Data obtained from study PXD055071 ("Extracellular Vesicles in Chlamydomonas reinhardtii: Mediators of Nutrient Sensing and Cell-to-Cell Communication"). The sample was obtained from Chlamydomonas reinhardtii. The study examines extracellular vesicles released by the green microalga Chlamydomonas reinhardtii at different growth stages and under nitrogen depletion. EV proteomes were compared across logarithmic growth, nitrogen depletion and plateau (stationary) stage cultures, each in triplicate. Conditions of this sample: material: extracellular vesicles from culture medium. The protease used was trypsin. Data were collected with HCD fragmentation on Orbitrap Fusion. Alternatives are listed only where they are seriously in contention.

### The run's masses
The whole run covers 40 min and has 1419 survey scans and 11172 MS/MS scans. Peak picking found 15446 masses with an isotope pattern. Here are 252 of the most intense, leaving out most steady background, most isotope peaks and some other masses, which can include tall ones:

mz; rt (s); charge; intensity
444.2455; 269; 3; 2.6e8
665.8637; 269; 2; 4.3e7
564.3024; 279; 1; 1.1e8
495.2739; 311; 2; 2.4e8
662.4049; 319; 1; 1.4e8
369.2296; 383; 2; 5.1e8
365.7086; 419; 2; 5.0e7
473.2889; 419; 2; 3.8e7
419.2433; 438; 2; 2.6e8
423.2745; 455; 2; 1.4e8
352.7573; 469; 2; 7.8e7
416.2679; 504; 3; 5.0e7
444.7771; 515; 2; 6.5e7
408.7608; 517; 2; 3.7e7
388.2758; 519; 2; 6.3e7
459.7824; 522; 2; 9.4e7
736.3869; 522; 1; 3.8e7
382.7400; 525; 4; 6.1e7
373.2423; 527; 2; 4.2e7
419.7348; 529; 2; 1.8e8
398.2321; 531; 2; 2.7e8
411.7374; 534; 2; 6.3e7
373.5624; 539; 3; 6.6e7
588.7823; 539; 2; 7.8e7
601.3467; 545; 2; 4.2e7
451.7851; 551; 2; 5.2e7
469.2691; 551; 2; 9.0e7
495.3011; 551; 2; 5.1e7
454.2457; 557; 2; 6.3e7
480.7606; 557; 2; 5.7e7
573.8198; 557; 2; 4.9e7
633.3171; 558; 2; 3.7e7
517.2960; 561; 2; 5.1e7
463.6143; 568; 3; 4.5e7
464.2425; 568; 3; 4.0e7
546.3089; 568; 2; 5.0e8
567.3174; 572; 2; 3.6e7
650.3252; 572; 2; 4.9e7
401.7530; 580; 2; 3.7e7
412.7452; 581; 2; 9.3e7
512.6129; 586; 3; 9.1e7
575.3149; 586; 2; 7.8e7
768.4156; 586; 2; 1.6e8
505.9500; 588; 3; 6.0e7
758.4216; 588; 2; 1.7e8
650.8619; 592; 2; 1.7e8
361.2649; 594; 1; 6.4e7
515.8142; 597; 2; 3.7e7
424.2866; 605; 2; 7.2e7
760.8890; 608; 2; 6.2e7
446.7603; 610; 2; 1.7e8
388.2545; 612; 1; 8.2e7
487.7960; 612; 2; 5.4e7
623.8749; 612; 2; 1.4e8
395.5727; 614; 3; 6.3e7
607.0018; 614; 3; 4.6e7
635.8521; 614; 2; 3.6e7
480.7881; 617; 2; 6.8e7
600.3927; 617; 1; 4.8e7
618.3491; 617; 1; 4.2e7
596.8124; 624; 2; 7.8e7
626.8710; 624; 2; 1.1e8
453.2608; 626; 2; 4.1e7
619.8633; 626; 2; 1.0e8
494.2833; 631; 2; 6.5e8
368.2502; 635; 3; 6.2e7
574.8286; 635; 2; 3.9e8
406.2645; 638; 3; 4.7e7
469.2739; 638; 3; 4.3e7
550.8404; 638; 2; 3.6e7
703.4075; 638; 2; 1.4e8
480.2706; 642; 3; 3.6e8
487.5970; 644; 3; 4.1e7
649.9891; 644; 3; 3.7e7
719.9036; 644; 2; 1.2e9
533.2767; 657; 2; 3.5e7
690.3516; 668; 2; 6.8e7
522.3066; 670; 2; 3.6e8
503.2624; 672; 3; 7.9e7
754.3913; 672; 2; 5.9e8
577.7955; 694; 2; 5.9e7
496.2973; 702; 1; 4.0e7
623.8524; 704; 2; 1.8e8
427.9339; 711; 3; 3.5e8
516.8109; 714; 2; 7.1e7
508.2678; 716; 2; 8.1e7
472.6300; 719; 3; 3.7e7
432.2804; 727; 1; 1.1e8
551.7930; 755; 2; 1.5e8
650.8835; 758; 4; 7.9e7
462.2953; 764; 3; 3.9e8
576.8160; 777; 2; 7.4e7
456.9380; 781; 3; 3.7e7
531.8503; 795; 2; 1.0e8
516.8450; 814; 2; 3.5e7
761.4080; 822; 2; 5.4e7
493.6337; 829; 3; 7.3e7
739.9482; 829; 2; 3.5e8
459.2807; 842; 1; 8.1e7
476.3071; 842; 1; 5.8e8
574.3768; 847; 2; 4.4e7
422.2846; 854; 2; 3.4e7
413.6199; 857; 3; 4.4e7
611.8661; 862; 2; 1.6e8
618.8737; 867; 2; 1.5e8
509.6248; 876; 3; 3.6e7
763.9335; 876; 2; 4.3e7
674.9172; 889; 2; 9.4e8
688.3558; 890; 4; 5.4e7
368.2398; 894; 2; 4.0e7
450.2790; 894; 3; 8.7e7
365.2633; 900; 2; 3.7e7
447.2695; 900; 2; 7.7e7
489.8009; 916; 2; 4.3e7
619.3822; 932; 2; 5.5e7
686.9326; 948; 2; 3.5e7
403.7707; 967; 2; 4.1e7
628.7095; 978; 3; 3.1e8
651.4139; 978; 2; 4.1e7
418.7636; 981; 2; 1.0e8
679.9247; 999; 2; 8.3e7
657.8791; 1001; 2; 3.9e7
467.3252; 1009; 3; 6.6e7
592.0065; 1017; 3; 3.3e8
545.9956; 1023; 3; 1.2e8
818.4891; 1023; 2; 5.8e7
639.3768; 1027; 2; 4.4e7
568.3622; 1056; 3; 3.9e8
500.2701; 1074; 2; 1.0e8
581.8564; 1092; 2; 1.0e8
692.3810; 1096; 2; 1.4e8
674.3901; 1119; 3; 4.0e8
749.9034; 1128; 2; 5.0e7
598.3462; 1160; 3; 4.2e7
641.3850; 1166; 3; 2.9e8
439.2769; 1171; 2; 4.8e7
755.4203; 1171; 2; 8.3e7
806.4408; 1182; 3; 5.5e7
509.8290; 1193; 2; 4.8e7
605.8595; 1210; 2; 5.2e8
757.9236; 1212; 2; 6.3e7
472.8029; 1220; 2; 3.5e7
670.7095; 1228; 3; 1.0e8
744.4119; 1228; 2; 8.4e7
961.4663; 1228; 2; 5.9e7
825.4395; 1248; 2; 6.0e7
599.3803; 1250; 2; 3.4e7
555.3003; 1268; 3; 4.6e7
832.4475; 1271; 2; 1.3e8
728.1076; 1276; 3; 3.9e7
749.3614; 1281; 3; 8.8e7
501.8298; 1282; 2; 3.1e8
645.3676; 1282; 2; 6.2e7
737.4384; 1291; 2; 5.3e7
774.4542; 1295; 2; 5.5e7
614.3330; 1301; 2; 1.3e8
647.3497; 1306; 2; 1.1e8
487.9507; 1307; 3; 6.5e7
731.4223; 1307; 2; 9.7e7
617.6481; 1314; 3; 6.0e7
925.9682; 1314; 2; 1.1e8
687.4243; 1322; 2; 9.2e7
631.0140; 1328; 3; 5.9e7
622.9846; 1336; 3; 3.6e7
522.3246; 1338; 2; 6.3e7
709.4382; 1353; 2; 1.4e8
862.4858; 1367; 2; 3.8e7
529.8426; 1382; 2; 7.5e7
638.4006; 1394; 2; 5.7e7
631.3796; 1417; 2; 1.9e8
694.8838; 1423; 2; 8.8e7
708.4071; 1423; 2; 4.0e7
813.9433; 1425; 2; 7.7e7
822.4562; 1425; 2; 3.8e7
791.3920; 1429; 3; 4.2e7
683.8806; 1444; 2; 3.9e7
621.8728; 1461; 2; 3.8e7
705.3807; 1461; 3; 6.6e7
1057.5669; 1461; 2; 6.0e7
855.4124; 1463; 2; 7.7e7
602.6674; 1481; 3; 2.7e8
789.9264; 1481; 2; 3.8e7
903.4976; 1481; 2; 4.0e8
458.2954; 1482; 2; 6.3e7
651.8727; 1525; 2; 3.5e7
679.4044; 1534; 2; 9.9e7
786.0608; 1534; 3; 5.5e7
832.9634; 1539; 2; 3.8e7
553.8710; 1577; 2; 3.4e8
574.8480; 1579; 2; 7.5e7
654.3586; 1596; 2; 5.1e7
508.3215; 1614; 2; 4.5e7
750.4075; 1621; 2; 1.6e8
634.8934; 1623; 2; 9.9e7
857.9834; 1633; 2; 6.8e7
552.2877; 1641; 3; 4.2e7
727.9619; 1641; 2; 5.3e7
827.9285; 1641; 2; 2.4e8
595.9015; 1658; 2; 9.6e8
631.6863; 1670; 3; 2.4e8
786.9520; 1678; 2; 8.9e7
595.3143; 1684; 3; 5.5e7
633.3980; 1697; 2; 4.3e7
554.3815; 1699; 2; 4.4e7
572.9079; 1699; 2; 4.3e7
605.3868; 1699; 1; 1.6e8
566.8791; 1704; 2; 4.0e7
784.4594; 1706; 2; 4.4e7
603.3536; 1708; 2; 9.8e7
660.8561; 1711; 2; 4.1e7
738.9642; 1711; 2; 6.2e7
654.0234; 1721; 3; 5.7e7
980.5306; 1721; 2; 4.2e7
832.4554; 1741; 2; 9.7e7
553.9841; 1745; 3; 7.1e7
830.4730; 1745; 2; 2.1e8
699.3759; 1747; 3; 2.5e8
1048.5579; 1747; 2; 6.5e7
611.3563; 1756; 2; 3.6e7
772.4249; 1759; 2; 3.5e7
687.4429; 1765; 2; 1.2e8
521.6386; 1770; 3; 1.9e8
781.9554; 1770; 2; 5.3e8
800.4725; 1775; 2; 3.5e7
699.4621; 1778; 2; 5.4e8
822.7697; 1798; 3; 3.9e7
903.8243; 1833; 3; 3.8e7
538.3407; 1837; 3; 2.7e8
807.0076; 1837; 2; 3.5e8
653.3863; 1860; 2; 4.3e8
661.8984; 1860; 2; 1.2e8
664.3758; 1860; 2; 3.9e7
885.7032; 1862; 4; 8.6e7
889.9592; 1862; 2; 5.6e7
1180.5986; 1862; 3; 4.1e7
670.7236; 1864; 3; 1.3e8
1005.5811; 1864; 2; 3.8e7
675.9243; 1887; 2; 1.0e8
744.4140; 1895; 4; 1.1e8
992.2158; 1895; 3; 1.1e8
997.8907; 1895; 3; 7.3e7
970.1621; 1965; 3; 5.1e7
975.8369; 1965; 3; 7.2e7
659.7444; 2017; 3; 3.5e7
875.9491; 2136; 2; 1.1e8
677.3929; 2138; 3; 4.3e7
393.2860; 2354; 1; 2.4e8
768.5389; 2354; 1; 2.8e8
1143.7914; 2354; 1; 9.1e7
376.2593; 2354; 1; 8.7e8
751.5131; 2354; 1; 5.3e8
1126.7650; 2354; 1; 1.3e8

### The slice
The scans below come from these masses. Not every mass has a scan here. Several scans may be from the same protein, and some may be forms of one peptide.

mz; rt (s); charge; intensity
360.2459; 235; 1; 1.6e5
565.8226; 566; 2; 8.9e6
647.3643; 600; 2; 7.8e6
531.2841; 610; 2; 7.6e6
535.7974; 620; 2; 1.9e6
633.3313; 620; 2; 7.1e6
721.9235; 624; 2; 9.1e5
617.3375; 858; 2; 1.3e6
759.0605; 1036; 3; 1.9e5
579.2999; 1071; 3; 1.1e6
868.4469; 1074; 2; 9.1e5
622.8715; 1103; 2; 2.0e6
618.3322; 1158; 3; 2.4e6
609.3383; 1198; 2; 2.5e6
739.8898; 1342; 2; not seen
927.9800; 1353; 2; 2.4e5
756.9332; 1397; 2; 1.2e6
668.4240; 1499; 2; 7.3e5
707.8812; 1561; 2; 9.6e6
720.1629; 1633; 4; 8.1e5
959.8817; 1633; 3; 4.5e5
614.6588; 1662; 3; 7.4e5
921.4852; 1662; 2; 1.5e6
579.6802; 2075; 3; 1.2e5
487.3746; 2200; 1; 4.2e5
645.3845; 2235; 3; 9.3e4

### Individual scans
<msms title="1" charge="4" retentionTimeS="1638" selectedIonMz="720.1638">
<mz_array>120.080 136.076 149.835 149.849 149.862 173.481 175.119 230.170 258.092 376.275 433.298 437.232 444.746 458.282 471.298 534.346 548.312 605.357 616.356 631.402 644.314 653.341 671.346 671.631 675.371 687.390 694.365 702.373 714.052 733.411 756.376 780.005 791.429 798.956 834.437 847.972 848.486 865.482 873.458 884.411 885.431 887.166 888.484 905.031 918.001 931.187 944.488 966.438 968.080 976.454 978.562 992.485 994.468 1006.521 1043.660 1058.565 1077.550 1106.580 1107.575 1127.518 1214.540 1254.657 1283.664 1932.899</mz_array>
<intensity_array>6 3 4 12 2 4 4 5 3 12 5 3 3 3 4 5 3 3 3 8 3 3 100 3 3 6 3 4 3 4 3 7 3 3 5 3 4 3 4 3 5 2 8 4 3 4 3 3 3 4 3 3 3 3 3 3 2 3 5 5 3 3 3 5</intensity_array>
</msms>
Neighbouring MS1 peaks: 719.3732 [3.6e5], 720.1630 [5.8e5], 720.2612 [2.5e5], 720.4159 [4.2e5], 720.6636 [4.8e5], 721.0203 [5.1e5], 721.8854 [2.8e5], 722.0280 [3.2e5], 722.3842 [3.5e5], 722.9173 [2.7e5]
Ions assigned:
m/z 120.080: imm(F)
m/z 230.170: cleaved tag
m/z 376.275: y1
m/z 756.376: b5-H2O
m/z 780.005: y11 2+
m/z 873.458: b6
m/z 918.001: b13 2+
m/z 944.488: b7
m/z 1043.660: y8
m/z 1058.565: b16 2+
Best candidate: (tmt)-EDAQTVANNFASK(tmt)PLATATIK(tmt)
Estimated confidence: strong, 90%
Source protein: Pherophorin domain-containing protein (CHLRE_06g254100v5, A0A2K3DM66)

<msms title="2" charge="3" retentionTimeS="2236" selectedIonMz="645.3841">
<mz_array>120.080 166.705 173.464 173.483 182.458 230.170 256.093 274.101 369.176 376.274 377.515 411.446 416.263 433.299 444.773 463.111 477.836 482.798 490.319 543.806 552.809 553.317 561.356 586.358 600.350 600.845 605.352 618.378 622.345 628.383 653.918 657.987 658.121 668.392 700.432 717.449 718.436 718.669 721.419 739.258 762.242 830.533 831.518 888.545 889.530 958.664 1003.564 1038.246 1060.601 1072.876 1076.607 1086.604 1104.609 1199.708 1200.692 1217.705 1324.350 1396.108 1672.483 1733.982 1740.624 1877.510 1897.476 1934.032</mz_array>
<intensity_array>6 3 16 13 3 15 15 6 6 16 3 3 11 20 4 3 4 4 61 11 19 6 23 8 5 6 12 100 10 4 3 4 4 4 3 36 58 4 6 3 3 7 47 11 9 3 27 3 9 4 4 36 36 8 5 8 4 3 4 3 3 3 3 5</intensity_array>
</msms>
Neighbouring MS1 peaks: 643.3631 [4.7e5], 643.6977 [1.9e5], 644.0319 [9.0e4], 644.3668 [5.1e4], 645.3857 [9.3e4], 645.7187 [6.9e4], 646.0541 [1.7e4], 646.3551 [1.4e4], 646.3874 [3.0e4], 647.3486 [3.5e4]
Ions assigned:
m/z 120.080: imm(F)
m/z 230.170: cleaved tag
m/z 376.274: y1
m/z 433.299: y2
m/z 490.319: y3
m/z 543.806: y10-NH3 2+
m/z 561.356: y4
m/z 600.350: y11-NH3 2+
m/z 605.352: b3
m/z 618.378: y5
m/z 700.432: b4-H2O
m/z 717.449: y6
m/z 718.436: b4
m/z 721.419: y13-NH3 2+
m/z 830.533: y7
m/z 831.518: b5
m/z 888.545: b6
m/z 1003.564: b7
m/z 1086.604: b8-H2O
m/z 1104.609: b8
m/z 1199.708: b9-H2O
m/z 1217.705: b9
Best candidate: (tmt)-VFELLGDTLVGAGGK(tmt)
Estimated confidence: very strong, 99%
Source protein: Thioredoxin domain-containing protein (CHLRE_02g094100v5, A8I9L1)

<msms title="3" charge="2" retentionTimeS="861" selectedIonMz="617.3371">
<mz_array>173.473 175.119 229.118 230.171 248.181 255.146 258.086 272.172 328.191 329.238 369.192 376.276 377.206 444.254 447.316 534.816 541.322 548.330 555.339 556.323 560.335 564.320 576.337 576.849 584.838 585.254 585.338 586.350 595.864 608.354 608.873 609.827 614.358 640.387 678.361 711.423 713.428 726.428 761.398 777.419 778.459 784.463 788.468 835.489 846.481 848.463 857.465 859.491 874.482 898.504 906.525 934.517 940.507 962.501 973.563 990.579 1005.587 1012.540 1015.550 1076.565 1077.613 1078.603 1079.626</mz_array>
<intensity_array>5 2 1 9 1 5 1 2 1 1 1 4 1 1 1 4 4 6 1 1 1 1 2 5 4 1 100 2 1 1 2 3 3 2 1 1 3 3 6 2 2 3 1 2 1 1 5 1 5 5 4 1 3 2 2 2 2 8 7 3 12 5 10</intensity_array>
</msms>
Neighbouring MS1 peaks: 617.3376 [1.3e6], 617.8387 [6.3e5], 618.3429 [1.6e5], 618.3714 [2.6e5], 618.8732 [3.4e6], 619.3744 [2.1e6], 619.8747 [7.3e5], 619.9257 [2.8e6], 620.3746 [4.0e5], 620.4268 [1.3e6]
Ions assigned:
m/z 175.119: y1
m/z 230.171: cleaved tag
m/z 255.146: y2-NH3
m/z 272.172: y2
m/z 369.192: y3-NH3
m/z 377.206: b1
m/z 556.323: y5
m/z 585.338: prec-CH4SO 2+
m/z 614.358: b4-CH4SO
m/z 678.361: b4
m/z 726.428: y7
m/z 777.419: b5
m/z 784.463: b6-CH4SO
m/z 848.463: b6
m/z 857.465: y8
m/z 898.504: b7-CH4SO
m/z 962.501: b7
Best candidate: (tmt)-M(ox)MGIVANPR
Estimated confidence: strong, 90%
Source protein: Small ribosomal subunit protein uS13 (RPS18, P49202)

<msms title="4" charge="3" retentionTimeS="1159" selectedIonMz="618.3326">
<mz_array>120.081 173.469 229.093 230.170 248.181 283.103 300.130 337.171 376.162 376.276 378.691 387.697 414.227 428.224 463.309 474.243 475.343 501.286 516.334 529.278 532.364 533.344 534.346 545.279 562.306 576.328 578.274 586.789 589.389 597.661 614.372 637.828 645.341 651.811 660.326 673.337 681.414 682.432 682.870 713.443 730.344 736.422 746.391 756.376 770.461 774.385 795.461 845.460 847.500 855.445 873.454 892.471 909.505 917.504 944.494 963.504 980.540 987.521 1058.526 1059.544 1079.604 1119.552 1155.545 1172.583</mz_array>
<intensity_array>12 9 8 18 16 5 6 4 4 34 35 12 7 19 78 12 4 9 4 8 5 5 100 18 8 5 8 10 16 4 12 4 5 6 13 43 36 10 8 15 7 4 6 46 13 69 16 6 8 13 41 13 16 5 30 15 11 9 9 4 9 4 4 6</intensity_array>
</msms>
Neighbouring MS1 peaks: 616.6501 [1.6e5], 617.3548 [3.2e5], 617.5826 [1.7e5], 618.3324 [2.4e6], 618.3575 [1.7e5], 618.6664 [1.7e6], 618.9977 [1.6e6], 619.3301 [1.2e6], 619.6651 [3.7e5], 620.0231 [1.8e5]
Relative to scan 1, this peptide measures about 1024.65 Da lighter. Recurring here: scan 1's b6, b7 and y1.
Ions assigned:
m/z 120.081: imm(F)
m/z 229.093: internal-NN
m/z 230.170: cleaved tag
m/z 300.130: internal-ANN
m/z 376.162: internal-NNF
m/z 376.276: y1
m/z 463.309: y2
m/z 474.243: b2
m/z 516.334: y3-H2O
m/z 534.346: y3
m/z 545.279: b3
m/z 645.341: a4
m/z 673.337: b4
m/z 681.414: y4
m/z 746.391: a5
m/z 756.376: b5-H2O
m/z 774.385: b5
m/z 795.461: y5
m/z 845.460: a6
m/z 855.445: b6-H2O
m/z 873.454: b6
m/z 892.471: y6-NH3
m/z 909.505: y6
m/z 944.494: b7
m/z 963.504: y7-NH3
m/z 980.540: y7
m/z 1058.526: b8
m/z 1079.604: y8
m/z 1155.545: b9-NH3
m/z 1172.583: b9
Best candidate: (tmt)-EDAQTVANNFASK(tmt)
Estimated confidence: very strong, 99%
Source protein: Pherophorin domain-containing protein (CHLRE_06g254100v5, A0A2K3DM66)

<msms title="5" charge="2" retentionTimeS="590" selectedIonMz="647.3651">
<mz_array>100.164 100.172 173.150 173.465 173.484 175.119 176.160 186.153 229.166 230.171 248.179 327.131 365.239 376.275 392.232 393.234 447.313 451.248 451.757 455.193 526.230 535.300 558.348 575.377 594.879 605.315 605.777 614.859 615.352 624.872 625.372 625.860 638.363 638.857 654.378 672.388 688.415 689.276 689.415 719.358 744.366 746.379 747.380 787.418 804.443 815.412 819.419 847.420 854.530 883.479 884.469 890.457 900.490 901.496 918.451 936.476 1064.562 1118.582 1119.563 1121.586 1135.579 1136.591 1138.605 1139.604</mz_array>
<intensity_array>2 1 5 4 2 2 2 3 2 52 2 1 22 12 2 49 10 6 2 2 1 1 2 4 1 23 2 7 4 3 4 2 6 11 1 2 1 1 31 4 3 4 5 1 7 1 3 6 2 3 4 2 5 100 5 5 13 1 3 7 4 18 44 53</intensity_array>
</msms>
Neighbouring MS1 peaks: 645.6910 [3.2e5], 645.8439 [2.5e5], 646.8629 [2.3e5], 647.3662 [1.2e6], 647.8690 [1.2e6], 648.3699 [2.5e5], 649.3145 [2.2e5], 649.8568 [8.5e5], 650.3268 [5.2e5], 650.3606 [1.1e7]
Ions assigned:
m/z 230.171: cleaved tag
m/z 327.131: internal-PDN
m/z 365.239: a1
m/z 376.275: y1
m/z 393.234: b1
m/z 447.313: y2
m/z 451.248: y6 2+
m/z 526.230: internal-PDNQA
m/z 558.348: y3-NH3
m/z 575.377: y3
m/z 605.315: b3
m/z 638.363: prec-H2O 2+
m/z 638.857: prec-NH3 2+
m/z 672.388: y4-NH3
m/z 689.415: y4
m/z 719.358: b4
m/z 787.418: y5-NH3
m/z 804.443: y5
m/z 819.419: a5
m/z 847.420: b5
m/z 883.479: y6-H2O
m/z 884.469: y6-NH3
m/z 890.457: a6
m/z 901.496: y6
m/z 918.451: b6
Best candidate: (tmt)-YPDNQAK(tmt)
Estimated confidence: very strong, 99%
Source protein: Photosystem I reaction center subunit VI, chloroplastic (PSAH, P13352)

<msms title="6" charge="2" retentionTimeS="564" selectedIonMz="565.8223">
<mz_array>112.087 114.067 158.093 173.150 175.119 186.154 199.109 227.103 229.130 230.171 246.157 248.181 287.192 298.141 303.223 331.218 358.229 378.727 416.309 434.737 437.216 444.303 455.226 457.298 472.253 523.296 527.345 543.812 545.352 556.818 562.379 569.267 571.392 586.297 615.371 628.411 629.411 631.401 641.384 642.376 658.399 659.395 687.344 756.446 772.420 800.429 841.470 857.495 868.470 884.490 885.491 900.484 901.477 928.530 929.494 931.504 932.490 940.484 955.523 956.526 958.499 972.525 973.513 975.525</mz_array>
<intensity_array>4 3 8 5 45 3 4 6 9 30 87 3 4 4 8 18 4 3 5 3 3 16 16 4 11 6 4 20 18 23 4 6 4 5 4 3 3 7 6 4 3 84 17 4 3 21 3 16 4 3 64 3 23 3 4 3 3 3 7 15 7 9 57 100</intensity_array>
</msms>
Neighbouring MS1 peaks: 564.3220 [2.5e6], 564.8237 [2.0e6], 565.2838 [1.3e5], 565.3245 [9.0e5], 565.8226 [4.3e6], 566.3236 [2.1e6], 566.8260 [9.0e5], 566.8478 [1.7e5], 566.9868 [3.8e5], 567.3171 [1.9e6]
Ions assigned:
m/z 112.087: imm(R-NH3)
m/z 158.093: y1-NH3
m/z 175.119: y1
m/z 199.109: internal-PE-CO
m/z 227.103: internal-PE
m/z 229.130: y2-NH3
m/z 230.171: cleaved tag
m/z 246.157: y2
m/z 298.141: internal-PEA
m/z 303.223: a1
m/z 331.218: b1
m/z 416.309: a2
m/z 444.303: b2
m/z 455.226: y4-NH3
m/z 472.253: y4
m/z 527.345: b3-H2O
m/z 545.352: b3
m/z 556.818: prec-H2O 2+
m/z 569.267: y5-NH3
m/z 586.297: y5
m/z 631.401: a4
m/z 641.384: b4-H2O
m/z 659.395: b4
m/z 687.344: y6
m/z 756.446: b5
m/z 800.429: y7
m/z 857.495: a6
m/z 868.470: b6-NH3
m/z 885.491: b6
m/z 928.530: a7
m/z 956.526: b7
Best candidate: (tmt)-TITNPEAR
Estimated confidence: very strong, 99%
Source protein: EF-hand domain-containing protein (CHLRE_03g202600v5, A0A2K3DZA1)

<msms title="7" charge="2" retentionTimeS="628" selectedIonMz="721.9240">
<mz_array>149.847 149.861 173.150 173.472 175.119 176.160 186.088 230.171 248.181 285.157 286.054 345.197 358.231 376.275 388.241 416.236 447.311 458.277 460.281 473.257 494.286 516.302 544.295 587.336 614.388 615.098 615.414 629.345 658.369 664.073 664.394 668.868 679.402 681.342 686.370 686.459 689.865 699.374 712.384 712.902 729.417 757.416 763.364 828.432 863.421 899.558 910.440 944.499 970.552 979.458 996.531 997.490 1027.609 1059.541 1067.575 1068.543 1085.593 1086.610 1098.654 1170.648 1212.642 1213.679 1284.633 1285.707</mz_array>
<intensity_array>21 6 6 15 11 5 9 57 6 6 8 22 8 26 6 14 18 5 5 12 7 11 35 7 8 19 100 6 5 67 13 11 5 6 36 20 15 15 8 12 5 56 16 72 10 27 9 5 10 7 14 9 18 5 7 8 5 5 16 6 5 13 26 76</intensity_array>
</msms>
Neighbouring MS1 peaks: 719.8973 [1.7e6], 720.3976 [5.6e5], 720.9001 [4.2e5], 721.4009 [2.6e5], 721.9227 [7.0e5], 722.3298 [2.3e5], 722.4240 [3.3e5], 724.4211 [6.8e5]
Ions assigned:
m/z 230.171: cleaved tag
m/z 285.157: internal-AAAA
m/z 345.197: b1
m/z 376.275: y1
m/z 388.241: a2
m/z 416.236: b2
m/z 447.311: y2
m/z 473.257: b3
m/z 516.302: a4
m/z 544.295: b4
m/z 615.414: y4
m/z 686.370: b6
m/z 729.417: a7
m/z 757.416: b7
m/z 828.432: b8
m/z 899.558: y8
m/z 996.531: b10
m/z 1027.609: y10
m/z 1067.575: b11
m/z 1098.654: y11
Best candidate: (tmt)-DAGAAAAAPAAK(tmt)
Estimated confidence: very strong, 99%
Source protein: tRNA-binding domain-containing protein (CHLRE_03g145967v5, A0A2K3DVD7)

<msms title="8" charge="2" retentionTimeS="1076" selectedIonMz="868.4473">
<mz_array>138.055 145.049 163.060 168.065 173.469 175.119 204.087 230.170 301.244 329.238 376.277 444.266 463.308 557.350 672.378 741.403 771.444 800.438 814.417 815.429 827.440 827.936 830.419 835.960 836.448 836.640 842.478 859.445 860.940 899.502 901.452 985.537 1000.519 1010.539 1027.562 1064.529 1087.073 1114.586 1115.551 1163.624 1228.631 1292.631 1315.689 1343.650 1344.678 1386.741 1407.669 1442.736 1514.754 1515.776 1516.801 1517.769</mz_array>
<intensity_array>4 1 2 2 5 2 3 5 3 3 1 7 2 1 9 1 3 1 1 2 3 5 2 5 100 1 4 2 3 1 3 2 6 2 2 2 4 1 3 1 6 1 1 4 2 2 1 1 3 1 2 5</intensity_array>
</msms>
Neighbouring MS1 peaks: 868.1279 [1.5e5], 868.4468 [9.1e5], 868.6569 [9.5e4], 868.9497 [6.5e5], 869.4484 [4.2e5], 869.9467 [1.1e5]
Ions assigned:
m/z 175.119: y1
m/z 230.170: cleaved tag
m/z 301.244: a1
m/z 329.238: b1
m/z 444.266: b2
m/z 557.350: b3
m/z 672.378: b4
m/z 771.444: b5
m/z 836.448: prec-CH4SO 2+
m/z 842.478: b6
m/z 859.445: prec-H2O 2+
m/z 899.502: b7
m/z 901.452: y9-CH4SO
m/z 1000.519: y10-CH4SO
m/z 1010.539: b8-NH3
m/z 1027.562: b8
m/z 1064.529: y10
m/z 1114.586: b9
m/z 1115.551: y11-CH4SO
m/z 1228.631: b10
m/z 1292.631: y12
m/z 1315.689: b11
m/z 1343.650: y13-CH4SO
m/z 1407.669: y13
Best candidate: (tmt)-VDLDVAGQSNSVM(ox)R
Estimated confidence: very strong, 99%
Source protein: Amine oxidase (CHLRE_13g572750v5, A0A2K3CZT6)

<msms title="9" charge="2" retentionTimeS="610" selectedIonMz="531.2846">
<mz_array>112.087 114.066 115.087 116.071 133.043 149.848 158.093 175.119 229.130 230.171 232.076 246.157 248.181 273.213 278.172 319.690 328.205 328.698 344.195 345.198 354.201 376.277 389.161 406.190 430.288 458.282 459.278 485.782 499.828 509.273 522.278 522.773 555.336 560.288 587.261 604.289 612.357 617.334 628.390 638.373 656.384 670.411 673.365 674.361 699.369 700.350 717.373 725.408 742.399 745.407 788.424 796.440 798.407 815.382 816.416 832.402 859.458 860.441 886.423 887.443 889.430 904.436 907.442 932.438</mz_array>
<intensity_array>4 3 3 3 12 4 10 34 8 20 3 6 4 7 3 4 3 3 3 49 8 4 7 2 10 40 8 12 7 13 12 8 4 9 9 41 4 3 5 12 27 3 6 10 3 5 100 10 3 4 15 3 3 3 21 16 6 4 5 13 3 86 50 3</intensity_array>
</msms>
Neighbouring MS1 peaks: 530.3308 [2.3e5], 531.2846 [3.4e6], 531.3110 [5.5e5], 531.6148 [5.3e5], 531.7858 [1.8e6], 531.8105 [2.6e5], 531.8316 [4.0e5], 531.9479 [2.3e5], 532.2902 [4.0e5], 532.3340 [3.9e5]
Ions assigned:
m/z 112.087: imm(R-NH3)
m/z 133.043: imm(C(cam))
m/z 158.093: y1-NH3
m/z 175.119: y1
m/z 229.130: y2-NH3
m/z 230.171: cleaved tag
m/z 232.076: internal-C(cam)A
m/z 246.157: y2
m/z 345.198: b1
m/z 389.161: y3-NH3
m/z 406.190: y3
m/z 430.288: a2
m/z 458.282: b2
m/z 522.278: prec-H2O 2+
m/z 522.773: prec-NH3 2+
m/z 555.336: b3
m/z 587.261: y5-NH3
m/z 604.289: y5
m/z 628.390: a4
m/z 638.373: b4-H2O
m/z 656.384: b4
m/z 699.369: y6-H2O
m/z 700.350: y6-NH3
m/z 717.373: y6
m/z 788.424: a5
m/z 798.407: b5-H2O
m/z 816.416: b5
Best candidate: (tmt)-DLPTC(cam)AR
Estimated confidence: very strong, 99%
Source protein: Pherophorin domain-containing protein (CHLRE_08g364751v5, A0A2K3DGR9)

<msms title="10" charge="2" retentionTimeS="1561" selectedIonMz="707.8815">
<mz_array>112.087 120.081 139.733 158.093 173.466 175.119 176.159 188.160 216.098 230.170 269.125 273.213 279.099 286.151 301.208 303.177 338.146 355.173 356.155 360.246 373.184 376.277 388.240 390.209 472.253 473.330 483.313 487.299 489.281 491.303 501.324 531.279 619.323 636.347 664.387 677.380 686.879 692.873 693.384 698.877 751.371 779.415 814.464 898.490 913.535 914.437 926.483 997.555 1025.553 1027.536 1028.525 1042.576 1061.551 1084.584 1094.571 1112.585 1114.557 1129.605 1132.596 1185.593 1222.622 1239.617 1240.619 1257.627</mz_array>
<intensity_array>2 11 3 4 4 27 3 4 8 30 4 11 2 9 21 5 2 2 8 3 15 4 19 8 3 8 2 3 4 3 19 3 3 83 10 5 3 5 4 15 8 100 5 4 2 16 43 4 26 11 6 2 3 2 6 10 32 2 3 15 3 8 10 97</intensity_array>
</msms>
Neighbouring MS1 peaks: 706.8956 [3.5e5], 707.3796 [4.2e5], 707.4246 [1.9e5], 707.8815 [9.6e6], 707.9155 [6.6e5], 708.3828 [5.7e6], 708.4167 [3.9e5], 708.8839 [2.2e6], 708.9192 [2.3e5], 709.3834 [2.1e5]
Ions assigned: no ion series assigned
Best candidate: no confident match

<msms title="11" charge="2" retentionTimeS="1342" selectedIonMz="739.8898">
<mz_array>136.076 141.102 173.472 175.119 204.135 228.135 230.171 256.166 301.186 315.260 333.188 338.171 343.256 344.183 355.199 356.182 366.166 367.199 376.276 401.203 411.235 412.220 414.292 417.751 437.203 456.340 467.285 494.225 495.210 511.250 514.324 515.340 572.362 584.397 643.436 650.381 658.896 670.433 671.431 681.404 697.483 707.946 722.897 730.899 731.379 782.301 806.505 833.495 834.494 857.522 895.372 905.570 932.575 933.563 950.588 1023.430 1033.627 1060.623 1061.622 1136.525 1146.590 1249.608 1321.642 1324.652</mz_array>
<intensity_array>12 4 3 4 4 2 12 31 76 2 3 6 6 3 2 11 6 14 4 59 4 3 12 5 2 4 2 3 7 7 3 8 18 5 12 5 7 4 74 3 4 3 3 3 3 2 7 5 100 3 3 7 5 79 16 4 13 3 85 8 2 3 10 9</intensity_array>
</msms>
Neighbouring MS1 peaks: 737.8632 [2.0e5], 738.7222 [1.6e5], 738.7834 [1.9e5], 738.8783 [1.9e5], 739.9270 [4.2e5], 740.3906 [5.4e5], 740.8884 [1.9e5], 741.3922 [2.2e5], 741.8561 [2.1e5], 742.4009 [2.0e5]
Ions assigned:
m/z 175.119: y1
m/z 230.171: cleaved tag
m/z 315.260: a1
m/z 333.188: y3
m/z 343.256: b1
m/z 456.340: b2
m/z 584.397: b3
m/z 697.483: b4
m/z 731.379: prec-NH3 2+
m/z 782.301: y6
m/z 857.522: b5
m/z 895.372: y7
m/z 1023.430: y8
m/z 1136.525: y9
m/z 1146.590: b7
Best candidate: (tmt)-LLQLC(cam)C(cam)ESAR
Estimated confidence: strong, 90%
Source protein: PX domain-containing protein (CHLRE_07g326450v5, A0A2K3DJJ2)

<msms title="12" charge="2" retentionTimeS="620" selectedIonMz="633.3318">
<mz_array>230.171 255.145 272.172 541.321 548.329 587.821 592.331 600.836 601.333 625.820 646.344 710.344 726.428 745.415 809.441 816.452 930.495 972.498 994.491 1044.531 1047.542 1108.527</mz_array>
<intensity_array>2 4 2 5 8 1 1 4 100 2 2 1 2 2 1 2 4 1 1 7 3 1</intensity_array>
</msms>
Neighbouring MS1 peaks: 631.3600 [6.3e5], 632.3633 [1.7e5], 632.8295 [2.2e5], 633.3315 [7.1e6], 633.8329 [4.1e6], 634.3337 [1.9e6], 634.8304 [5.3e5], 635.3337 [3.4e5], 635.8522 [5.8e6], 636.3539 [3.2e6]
Ions assigned:
m/z 230.171: cleaved tag
m/z 255.145: y2-NH3
m/z 272.172: y2
m/z 601.333: prec-CH4SO 2+
m/z 646.344: b4-CH4SO
m/z 710.344: b4
m/z 726.428: y7
m/z 745.415: b5-CH4SO
m/z 816.452: b6-CH4SO
m/z 930.495: b7-CH4SO
m/z 994.491: b7
Best candidate: (tmt)-M(diox)M(ox)GIVANPR
Estimated confidence: weak, 40%
Source protein: Small ribosomal subunit protein uS13 (RPS18, P49202), if the peptide is right

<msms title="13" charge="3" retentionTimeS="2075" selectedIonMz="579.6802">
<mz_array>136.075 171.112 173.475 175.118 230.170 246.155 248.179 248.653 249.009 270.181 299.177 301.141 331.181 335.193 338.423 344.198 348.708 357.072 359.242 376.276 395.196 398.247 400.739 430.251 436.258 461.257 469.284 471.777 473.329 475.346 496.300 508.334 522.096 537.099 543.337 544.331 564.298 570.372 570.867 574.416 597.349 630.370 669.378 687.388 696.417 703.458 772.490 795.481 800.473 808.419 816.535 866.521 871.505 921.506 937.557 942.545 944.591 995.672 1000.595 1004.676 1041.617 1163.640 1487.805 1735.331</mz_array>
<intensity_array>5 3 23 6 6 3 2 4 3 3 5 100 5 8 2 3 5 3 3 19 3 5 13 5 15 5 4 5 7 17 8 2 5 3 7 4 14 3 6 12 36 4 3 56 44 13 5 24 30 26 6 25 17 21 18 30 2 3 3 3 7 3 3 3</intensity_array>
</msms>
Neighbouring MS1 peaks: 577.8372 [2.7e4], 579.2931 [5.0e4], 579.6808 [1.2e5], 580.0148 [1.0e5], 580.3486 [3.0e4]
Ions assigned:
m/z 171.112: internal-GL
m/z 175.118: y1
m/z 230.170: cleaved tag
m/z 246.155: y2
m/z 248.653: y4 2+
m/z 270.181: internal-AVV
m/z 299.177: y5 2+
m/z 348.708: y6 2+
m/z 359.242: y3
m/z 398.247: y7 2+
m/z 430.251: b2
m/z 469.284: y9 2+
m/z 496.300: y4
m/z 543.337: b3
m/z 597.349: y5
m/z 630.370: b4
m/z 669.378: b5-H2O
m/z 687.388: b5
m/z 696.417: y6
m/z 795.481: y7
m/z 800.473: b6
m/z 866.521: y8
m/z 871.505: b7
m/z 937.557: y9
m/z 942.545: b8
m/z 1041.617: b9
Best candidate: (tmt)-EAISGLAAVVTHLAR
Estimated confidence: very strong, 99%
Source protein: tRNA-binding domain-containing protein (CHLRE_03g145967v5, A0A2K3DVD7)

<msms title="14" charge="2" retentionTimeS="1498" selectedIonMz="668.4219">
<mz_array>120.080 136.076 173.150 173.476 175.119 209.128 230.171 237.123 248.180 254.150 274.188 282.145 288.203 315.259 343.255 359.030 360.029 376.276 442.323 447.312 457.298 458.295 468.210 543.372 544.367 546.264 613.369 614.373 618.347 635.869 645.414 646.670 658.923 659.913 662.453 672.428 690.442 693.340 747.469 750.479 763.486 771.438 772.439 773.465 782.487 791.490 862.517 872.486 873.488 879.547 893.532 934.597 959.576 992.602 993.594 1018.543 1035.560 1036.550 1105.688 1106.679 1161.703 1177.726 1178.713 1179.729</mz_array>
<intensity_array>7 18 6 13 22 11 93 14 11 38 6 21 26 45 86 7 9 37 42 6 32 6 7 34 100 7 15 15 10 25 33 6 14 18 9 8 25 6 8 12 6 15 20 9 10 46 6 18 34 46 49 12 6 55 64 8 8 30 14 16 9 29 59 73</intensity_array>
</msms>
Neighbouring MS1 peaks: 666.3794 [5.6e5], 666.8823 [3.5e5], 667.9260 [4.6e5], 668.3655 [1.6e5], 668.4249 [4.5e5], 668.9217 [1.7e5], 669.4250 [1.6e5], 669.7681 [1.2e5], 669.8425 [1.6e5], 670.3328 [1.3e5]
Ions assigned:
m/z 120.080: imm(F)
m/z 230.171: cleaved tag
m/z 315.259: a1
m/z 343.255: b1
m/z 376.276: y1
m/z 442.323: b2
m/z 447.312: y2
m/z 543.372: b3
m/z 544.367: y3
m/z 645.414: y4
m/z 658.923: prec-H2O 2+
m/z 672.428: b4-H2O
m/z 690.442: b4
m/z 791.490: b5
m/z 893.532: y6
m/z 959.576: b7
m/z 992.602: y7
Best candidate: (tmt)-IVTFTPAK(tmt) as its M+1 isotope
Estimated confidence: strong, 85%
Not ruled out: (tmt)-LNPPVIAINR - very weak, 10%
Different peptides fit this precursor.
Source protein: Uncharacterized protein (CHLRE_09g392867v5, A0A2K3DCH9)

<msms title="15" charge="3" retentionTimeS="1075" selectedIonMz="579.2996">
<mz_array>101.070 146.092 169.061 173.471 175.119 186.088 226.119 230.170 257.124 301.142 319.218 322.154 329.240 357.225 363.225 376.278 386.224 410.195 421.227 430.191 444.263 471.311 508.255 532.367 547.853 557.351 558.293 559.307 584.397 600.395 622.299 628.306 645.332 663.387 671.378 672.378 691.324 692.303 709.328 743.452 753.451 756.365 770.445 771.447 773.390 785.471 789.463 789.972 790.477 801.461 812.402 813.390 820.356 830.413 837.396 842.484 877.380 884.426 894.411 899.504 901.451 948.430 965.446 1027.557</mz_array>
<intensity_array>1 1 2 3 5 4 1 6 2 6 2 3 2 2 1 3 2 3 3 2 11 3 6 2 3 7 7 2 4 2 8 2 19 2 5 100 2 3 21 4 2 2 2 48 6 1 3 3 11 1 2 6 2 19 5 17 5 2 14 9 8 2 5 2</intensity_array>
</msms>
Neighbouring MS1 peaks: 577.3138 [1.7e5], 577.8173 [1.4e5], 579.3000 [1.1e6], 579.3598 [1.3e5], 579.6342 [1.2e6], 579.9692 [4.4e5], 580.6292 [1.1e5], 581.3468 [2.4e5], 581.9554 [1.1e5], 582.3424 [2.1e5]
The same neutral mass as scan 8, at another charge and at about the same time. The peaks in common include scan 8's b2, b3, b4, b5, b6, b7, b8 and y1.
Ions assigned:
m/z 101.070: imm(Q)
m/z 175.119: y1
m/z 186.088: internal-GQ
m/z 230.170: cleaved tag
m/z 257.124: internal-AGQ
m/z 322.154: y2
m/z 329.240: b1
m/z 357.225: y3-CH4SO
m/z 410.195: y7-H2O 2+
m/z 421.227: y3
m/z 444.263: b2
m/z 508.255: y4
m/z 557.351: b3
m/z 622.299: y5
m/z 645.332: y6-CH4SO
m/z 672.378: b4
m/z 691.324: y6-H2O
m/z 692.303: y6-NH3
m/z 709.328: y6
m/z 743.452: a5
m/z 771.447: b5
m/z 773.390: y7-CH4SO
m/z 820.356: y7-NH3
m/z 830.413: y8-CH4SO
m/z 837.396: y7
m/z 842.484: b6
m/z 877.380: y8-NH3
m/z 894.411: y8
m/z 899.504: b7
m/z 901.451: y9-CH4SO
m/z 948.430: y9-NH3
m/z 965.446: y9
m/z 1027.557: b8
Best candidate: (tmt)-VDLDVAGQSNSVM(ox)R
Estimated confidence: very strong, 99%
Source protein: Amine oxidase (CHLRE_13g572750v5, A0A2K3CZT6)

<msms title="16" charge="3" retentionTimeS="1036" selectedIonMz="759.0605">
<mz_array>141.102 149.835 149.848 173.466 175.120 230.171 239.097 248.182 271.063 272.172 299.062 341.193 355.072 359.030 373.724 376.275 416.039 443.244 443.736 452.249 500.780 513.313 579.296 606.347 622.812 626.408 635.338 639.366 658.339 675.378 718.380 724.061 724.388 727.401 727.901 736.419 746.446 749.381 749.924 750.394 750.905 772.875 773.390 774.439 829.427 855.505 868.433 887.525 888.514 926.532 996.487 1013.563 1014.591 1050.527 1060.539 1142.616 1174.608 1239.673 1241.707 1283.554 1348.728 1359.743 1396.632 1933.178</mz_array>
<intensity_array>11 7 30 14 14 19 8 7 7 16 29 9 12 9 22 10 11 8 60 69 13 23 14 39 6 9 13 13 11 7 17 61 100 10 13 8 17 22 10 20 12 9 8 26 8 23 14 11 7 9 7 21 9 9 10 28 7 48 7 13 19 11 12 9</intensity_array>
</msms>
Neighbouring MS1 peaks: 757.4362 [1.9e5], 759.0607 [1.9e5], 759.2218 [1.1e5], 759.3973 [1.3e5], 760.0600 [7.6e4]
Ions assigned: no ion series assigned
Best candidate: no peptide assigned

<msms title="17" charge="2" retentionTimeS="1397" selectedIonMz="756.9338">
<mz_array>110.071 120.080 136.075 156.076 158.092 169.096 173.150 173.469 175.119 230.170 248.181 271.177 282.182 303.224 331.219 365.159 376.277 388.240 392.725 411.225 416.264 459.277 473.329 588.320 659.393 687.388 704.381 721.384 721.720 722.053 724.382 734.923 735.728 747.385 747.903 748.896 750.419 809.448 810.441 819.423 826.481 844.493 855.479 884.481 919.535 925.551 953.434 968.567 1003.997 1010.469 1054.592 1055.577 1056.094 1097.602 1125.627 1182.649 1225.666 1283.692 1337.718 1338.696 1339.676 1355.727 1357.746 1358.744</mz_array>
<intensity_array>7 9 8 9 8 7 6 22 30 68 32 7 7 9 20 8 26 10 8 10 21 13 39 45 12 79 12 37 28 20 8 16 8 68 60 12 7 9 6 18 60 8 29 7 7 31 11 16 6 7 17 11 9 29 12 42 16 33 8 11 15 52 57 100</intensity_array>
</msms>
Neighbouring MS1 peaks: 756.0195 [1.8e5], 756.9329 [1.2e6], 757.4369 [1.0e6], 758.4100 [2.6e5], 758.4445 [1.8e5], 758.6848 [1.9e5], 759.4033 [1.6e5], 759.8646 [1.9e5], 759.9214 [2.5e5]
Ions assigned:
m/z 158.092: y1-NH3
m/z 175.119: y1
m/z 230.170: cleaved tag
m/z 271.177: y2-NH3
m/z 282.182: internal-PAL
m/z 303.224: a1
m/z 331.219: b1
m/z 388.240: b2
m/z 411.225: internal-PALE
m/z 416.264: y3
m/z 459.277: b3
m/z 588.320: b4
m/z 659.393: a5
m/z 687.388: b5
m/z 809.448: y7-NH3
m/z 826.481: y7
m/z 855.479: b7
m/z 925.551: y8
m/z 968.567: b8
m/z 1054.592: y9
m/z 1097.602: b9
m/z 1125.627: y10
m/z 1182.649: y11
m/z 1225.666: b10
Best candidate: (tmt)-TGAEVPALEQLR
Estimated confidence: very strong, 99%
Source protein: Thioredoxin domain-containing protein (CHLRE_02g094100v5, A8I9L1)

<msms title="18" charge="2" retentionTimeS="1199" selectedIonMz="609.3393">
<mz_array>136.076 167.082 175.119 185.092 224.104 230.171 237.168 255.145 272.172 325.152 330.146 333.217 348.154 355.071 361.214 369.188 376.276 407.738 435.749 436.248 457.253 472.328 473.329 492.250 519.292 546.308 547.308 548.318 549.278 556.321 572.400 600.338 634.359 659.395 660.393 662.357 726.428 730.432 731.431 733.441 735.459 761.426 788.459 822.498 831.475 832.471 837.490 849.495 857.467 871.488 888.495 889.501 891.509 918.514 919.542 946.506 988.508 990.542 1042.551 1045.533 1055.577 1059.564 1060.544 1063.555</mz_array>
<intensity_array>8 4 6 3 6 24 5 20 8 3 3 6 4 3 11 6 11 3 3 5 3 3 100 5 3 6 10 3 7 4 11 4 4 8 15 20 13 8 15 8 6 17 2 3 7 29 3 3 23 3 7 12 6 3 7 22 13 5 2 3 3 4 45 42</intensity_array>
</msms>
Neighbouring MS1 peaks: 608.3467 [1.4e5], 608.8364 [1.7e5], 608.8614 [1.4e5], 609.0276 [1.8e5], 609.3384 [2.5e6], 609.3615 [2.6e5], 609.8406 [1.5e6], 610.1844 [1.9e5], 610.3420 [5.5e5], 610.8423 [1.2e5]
Compared with scan 3, the neutral mass is about 16.00 Da lighter. The peaks in common include that scan's y1, y2, y5, y7 and y8. Shifted by that mass: that scan's b1 to 361.214, b4 to 662.357, b5 to 761.426, b6 to 832.471, b7 to 946.506.
Ions assigned:
m/z 175.119: y1
m/z 230.171: cleaved tag
m/z 255.145: y2-NH3
m/z 272.172: y2
m/z 333.217: a1
m/z 361.214: b1
m/z 369.188: y3-NH3
m/z 457.253: y4
m/z 492.250: b2
m/z 549.278: b3
m/z 556.321: y5
m/z 600.338: prec-H2O 2+
m/z 634.359: a4
m/z 662.357: b4
m/z 726.428: y7
m/z 761.426: b5
m/z 832.471: b6
m/z 857.467: y8
m/z 918.514: a7
m/z 946.506: b7
Best candidate: (tmt)-MMGIVANPR
Estimated confidence: very strong, 99%
Source protein: Small ribosomal subunit protein uS13 (RPS18, P49202)

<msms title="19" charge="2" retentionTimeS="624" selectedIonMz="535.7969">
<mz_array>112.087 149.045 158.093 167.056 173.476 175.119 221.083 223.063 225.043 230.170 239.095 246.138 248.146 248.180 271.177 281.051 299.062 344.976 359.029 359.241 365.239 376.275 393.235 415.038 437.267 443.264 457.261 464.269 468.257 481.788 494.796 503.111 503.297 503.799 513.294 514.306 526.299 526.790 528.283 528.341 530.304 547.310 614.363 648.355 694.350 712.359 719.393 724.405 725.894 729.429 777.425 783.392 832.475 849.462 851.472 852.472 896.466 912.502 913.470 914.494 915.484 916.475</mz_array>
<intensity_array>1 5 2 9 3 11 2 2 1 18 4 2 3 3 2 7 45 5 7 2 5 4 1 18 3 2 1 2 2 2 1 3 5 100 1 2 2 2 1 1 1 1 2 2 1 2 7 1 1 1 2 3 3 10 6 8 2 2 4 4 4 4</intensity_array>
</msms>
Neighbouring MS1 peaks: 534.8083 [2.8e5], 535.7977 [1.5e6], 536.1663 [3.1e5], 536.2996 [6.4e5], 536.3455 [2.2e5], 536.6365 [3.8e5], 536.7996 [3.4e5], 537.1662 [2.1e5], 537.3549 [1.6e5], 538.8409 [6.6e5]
Ions assigned:
m/z 112.087: imm(R-NH3)
m/z 158.093: y1-NH3
m/z 175.119: y1
m/z 230.170: cleaved tag
m/z 271.177: y2-NH3
m/z 359.241: y3
m/z 365.239: a1
m/z 393.235: b1
m/z 443.264: y4-NH3
m/z 464.269: b2
m/z 503.799: prec-CH4SO 2+
m/z 526.790: prec-H2O 2+
m/z 547.310: b3-CH4SO
m/z 614.363: y6-CH4SO
m/z 648.355: b4-CH4SO
m/z 694.350: b4-H2O
m/z 712.359: b4
m/z 719.393: b5-CH4SO
m/z 783.392: b5
m/z 832.475: b6-CH4SO
m/z 896.466: b6
Best candidate: (tmt)-YAM(ox)TAIR
Estimated confidence: moderate, 70%
Source protein: Small ribosomal subunit protein uS13 (RPS18, P49202), if the peptide is right

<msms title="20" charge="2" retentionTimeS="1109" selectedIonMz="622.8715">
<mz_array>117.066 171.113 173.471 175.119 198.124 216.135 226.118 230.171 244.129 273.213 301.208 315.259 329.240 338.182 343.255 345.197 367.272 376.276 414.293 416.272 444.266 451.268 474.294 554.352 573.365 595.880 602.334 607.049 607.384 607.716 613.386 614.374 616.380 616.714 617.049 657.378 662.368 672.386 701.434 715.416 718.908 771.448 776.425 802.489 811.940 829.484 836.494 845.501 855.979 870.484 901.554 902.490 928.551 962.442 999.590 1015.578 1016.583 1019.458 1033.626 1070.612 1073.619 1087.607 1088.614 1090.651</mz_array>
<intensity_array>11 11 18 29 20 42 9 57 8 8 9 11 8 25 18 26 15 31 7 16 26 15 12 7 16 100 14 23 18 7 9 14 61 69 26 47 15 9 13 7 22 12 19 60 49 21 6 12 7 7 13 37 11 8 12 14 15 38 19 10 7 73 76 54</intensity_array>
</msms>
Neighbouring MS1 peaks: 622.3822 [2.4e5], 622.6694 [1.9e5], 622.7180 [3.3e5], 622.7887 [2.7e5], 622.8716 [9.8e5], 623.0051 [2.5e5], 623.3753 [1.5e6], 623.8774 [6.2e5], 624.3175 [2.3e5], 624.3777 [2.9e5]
Ions assigned:
m/z 175.119: y1
m/z 230.171: cleaved tag
m/z 315.259: a1
m/z 343.255: b1
m/z 474.294: b2
m/z 573.365: b3
m/z 672.386: y6
m/z 771.448: y7
m/z 829.484: b5
m/z 902.490: y8
m/z 928.551: b6
m/z 999.590: b7
Best candidate: (tmt)-LMVQQVAAR
Estimated confidence: strong, 90%
Source protein: Pherophorin domain-containing protein (CHLRE_08g364751v5, A0A2K3DGR9)

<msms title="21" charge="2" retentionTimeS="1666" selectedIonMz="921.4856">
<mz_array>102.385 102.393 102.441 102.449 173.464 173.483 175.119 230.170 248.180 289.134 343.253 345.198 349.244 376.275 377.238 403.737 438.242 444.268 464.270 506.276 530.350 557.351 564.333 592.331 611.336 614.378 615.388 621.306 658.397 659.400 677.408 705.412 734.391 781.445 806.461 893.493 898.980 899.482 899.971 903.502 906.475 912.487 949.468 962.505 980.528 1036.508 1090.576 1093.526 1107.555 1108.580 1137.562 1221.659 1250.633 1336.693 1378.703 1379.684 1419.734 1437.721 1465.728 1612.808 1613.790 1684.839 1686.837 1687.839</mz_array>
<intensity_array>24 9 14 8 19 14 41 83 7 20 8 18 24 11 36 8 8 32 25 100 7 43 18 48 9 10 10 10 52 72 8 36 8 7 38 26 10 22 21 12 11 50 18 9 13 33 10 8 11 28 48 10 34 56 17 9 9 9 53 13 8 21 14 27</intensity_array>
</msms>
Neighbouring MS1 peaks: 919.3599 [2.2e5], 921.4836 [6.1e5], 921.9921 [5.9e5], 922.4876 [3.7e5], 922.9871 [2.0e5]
Ions assigned:
m/z 175.119: y1
m/z 230.170: cleaved tag
m/z 289.134: y2-NH3
m/z 349.244: a1
m/z 377.238: b1
m/z 464.270: b2
m/z 506.276: y4
m/z 564.333: a3
m/z 592.331: b3
m/z 621.306: y5
m/z 705.412: b4
m/z 734.391: y6
m/z 806.461: b5
m/z 893.493: b6
m/z 912.487: prec-H2O 2+
m/z 949.468: y8
m/z 962.505: b7-H2O
m/z 980.528: b7
m/z 1036.508: y9
m/z 1090.576: b8-H2O
m/z 1108.580: b8
m/z 1137.562: y10
m/z 1221.659: b9
m/z 1250.633: y11
m/z 1336.693: b10
m/z 1378.703: y12
m/z 1419.734: b11-H2O
m/z 1437.721: b11
m/z 1465.728: y13
Best candidate: (tmt)-FSQLTSSQLDTVMR
Estimated confidence: very strong, 99%
Source protein: Small ribosomal subunit protein uS13 (RPS18, P49202)

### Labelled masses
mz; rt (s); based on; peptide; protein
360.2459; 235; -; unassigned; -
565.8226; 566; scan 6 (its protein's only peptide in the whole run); (tmt)-TITNPEAR; EF-hand domain-containing protein (A0A2K3DZA1) (rests on one peptide)
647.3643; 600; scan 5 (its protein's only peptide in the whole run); (tmt)-YPDNQAK(tmt); PSAH (rests on one peptide)
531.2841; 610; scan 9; (tmt)-DLPTC(cam)AR; Pherophorin domain-containing protein (A0A2K3DGR9)
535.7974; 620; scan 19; (tmt)-YAM(ox)TAIR (uncertain); RPS18, if the peptide is right
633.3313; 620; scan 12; (tmt)-M(diox)M(ox)GIVANPR (only a guess); RPS18, if the peptide is right
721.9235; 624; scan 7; (tmt)-DAGAAAAAPAAK(tmt); tRNA-binding domain-containing protein (A0A2K3DVD7)
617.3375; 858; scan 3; (tmt)-M(ox)MGIVANPR; RPS18
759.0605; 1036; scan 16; unassigned; -
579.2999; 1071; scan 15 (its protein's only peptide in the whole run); (tmt)-VDLDVAGQSNSVM(ox)R; Amine oxidase (A0A2K3CZT6) (rests on one peptide)
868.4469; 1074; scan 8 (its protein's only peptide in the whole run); (tmt)-VDLDVAGQSNSVM(ox)R; Amine oxidase (A0A2K3CZT6) (rests on one peptide)
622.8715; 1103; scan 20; (tmt)-LMVQQVAAR; Pherophorin domain-containing protein (A0A2K3DGR9)
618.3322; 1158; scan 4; (tmt)-EDAQTVANNFASK(tmt); Pherophorin domain-containing protein (A0A2K3DM66)
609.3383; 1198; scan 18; (tmt)-MMGIVANPR; RPS18
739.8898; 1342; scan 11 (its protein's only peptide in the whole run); (tmt)-LLQLC(cam)C(cam)ESAR; PX domain-containing protein (A0A2K3DJJ2) (rests on one peptide)
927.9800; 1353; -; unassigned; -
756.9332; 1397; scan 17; (tmt)-TGAEVPALEQLR; Thioredoxin domain-containing protein (A8I9L1)
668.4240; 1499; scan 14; (tmt)-IVTFTPAK(tmt) as its M+1 isotope; Uncharacterized protein (A0A2K3DCH9)
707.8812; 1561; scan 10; unassigned; -
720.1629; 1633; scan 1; (tmt)-EDAQTVANNFASK(tmt)PLATATIK(tmt); Pherophorin domain-containing protein (A0A2K3DM66)
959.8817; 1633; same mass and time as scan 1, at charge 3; (tmt)-EDAQTVANNFASK(tmt)PLATATIK(tmt); Pherophorin domain-containing protein (A0A2K3DM66)
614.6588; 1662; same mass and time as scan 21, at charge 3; (tmt)-FSQLTSSQLDTVMR; RPS18
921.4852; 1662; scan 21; (tmt)-FSQLTSSQLDTVMR; RPS18
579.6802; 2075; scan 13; (tmt)-EAISGLAAVVTHLAR; tRNA-binding domain-containing protein (A0A2K3DVD7)
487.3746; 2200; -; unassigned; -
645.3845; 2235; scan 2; (tmt)-VFELLGDTLVGAGGK(tmt); Thioredoxin domain-containing protein (A8I9L1)

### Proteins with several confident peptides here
- Scans 1 and 4: 2 peptides of Pherophorin domain-containing protein (CHLRE_06g254100v5, A0A2K3DM66). These scans cover residues 385-405 of its 709 residues.
- Scans 2 and 17: 2 peptides of Thioredoxin domain-containing protein (CHLRE_02g094100v5, A8I9L1). These scans cover residues 39-53 and 201-212 of its 468 residues.
- Scans 3, 18 and 21: 2 peptides of Small ribosomal subunit protein uS13 (RPS18, P49202). These scans cover residues 68-76 and 96-109 of its 153 residues. Scans 12 and 19 may belong here too.
- Scans 7 and 13: 2 peptides of tRNA-binding domain-containing protein (CHLRE_03g145967v5, A0A2K3DVD7). These scans cover residues 38-52 and 256-267 of its 443 residues.
- Scans 9 and 20: 2 peptides of Pherophorin domain-containing protein (CHLRE_08g364751v5, A0A2K3DGR9). These scans cover residues 3662-3677 of its 3975 residues.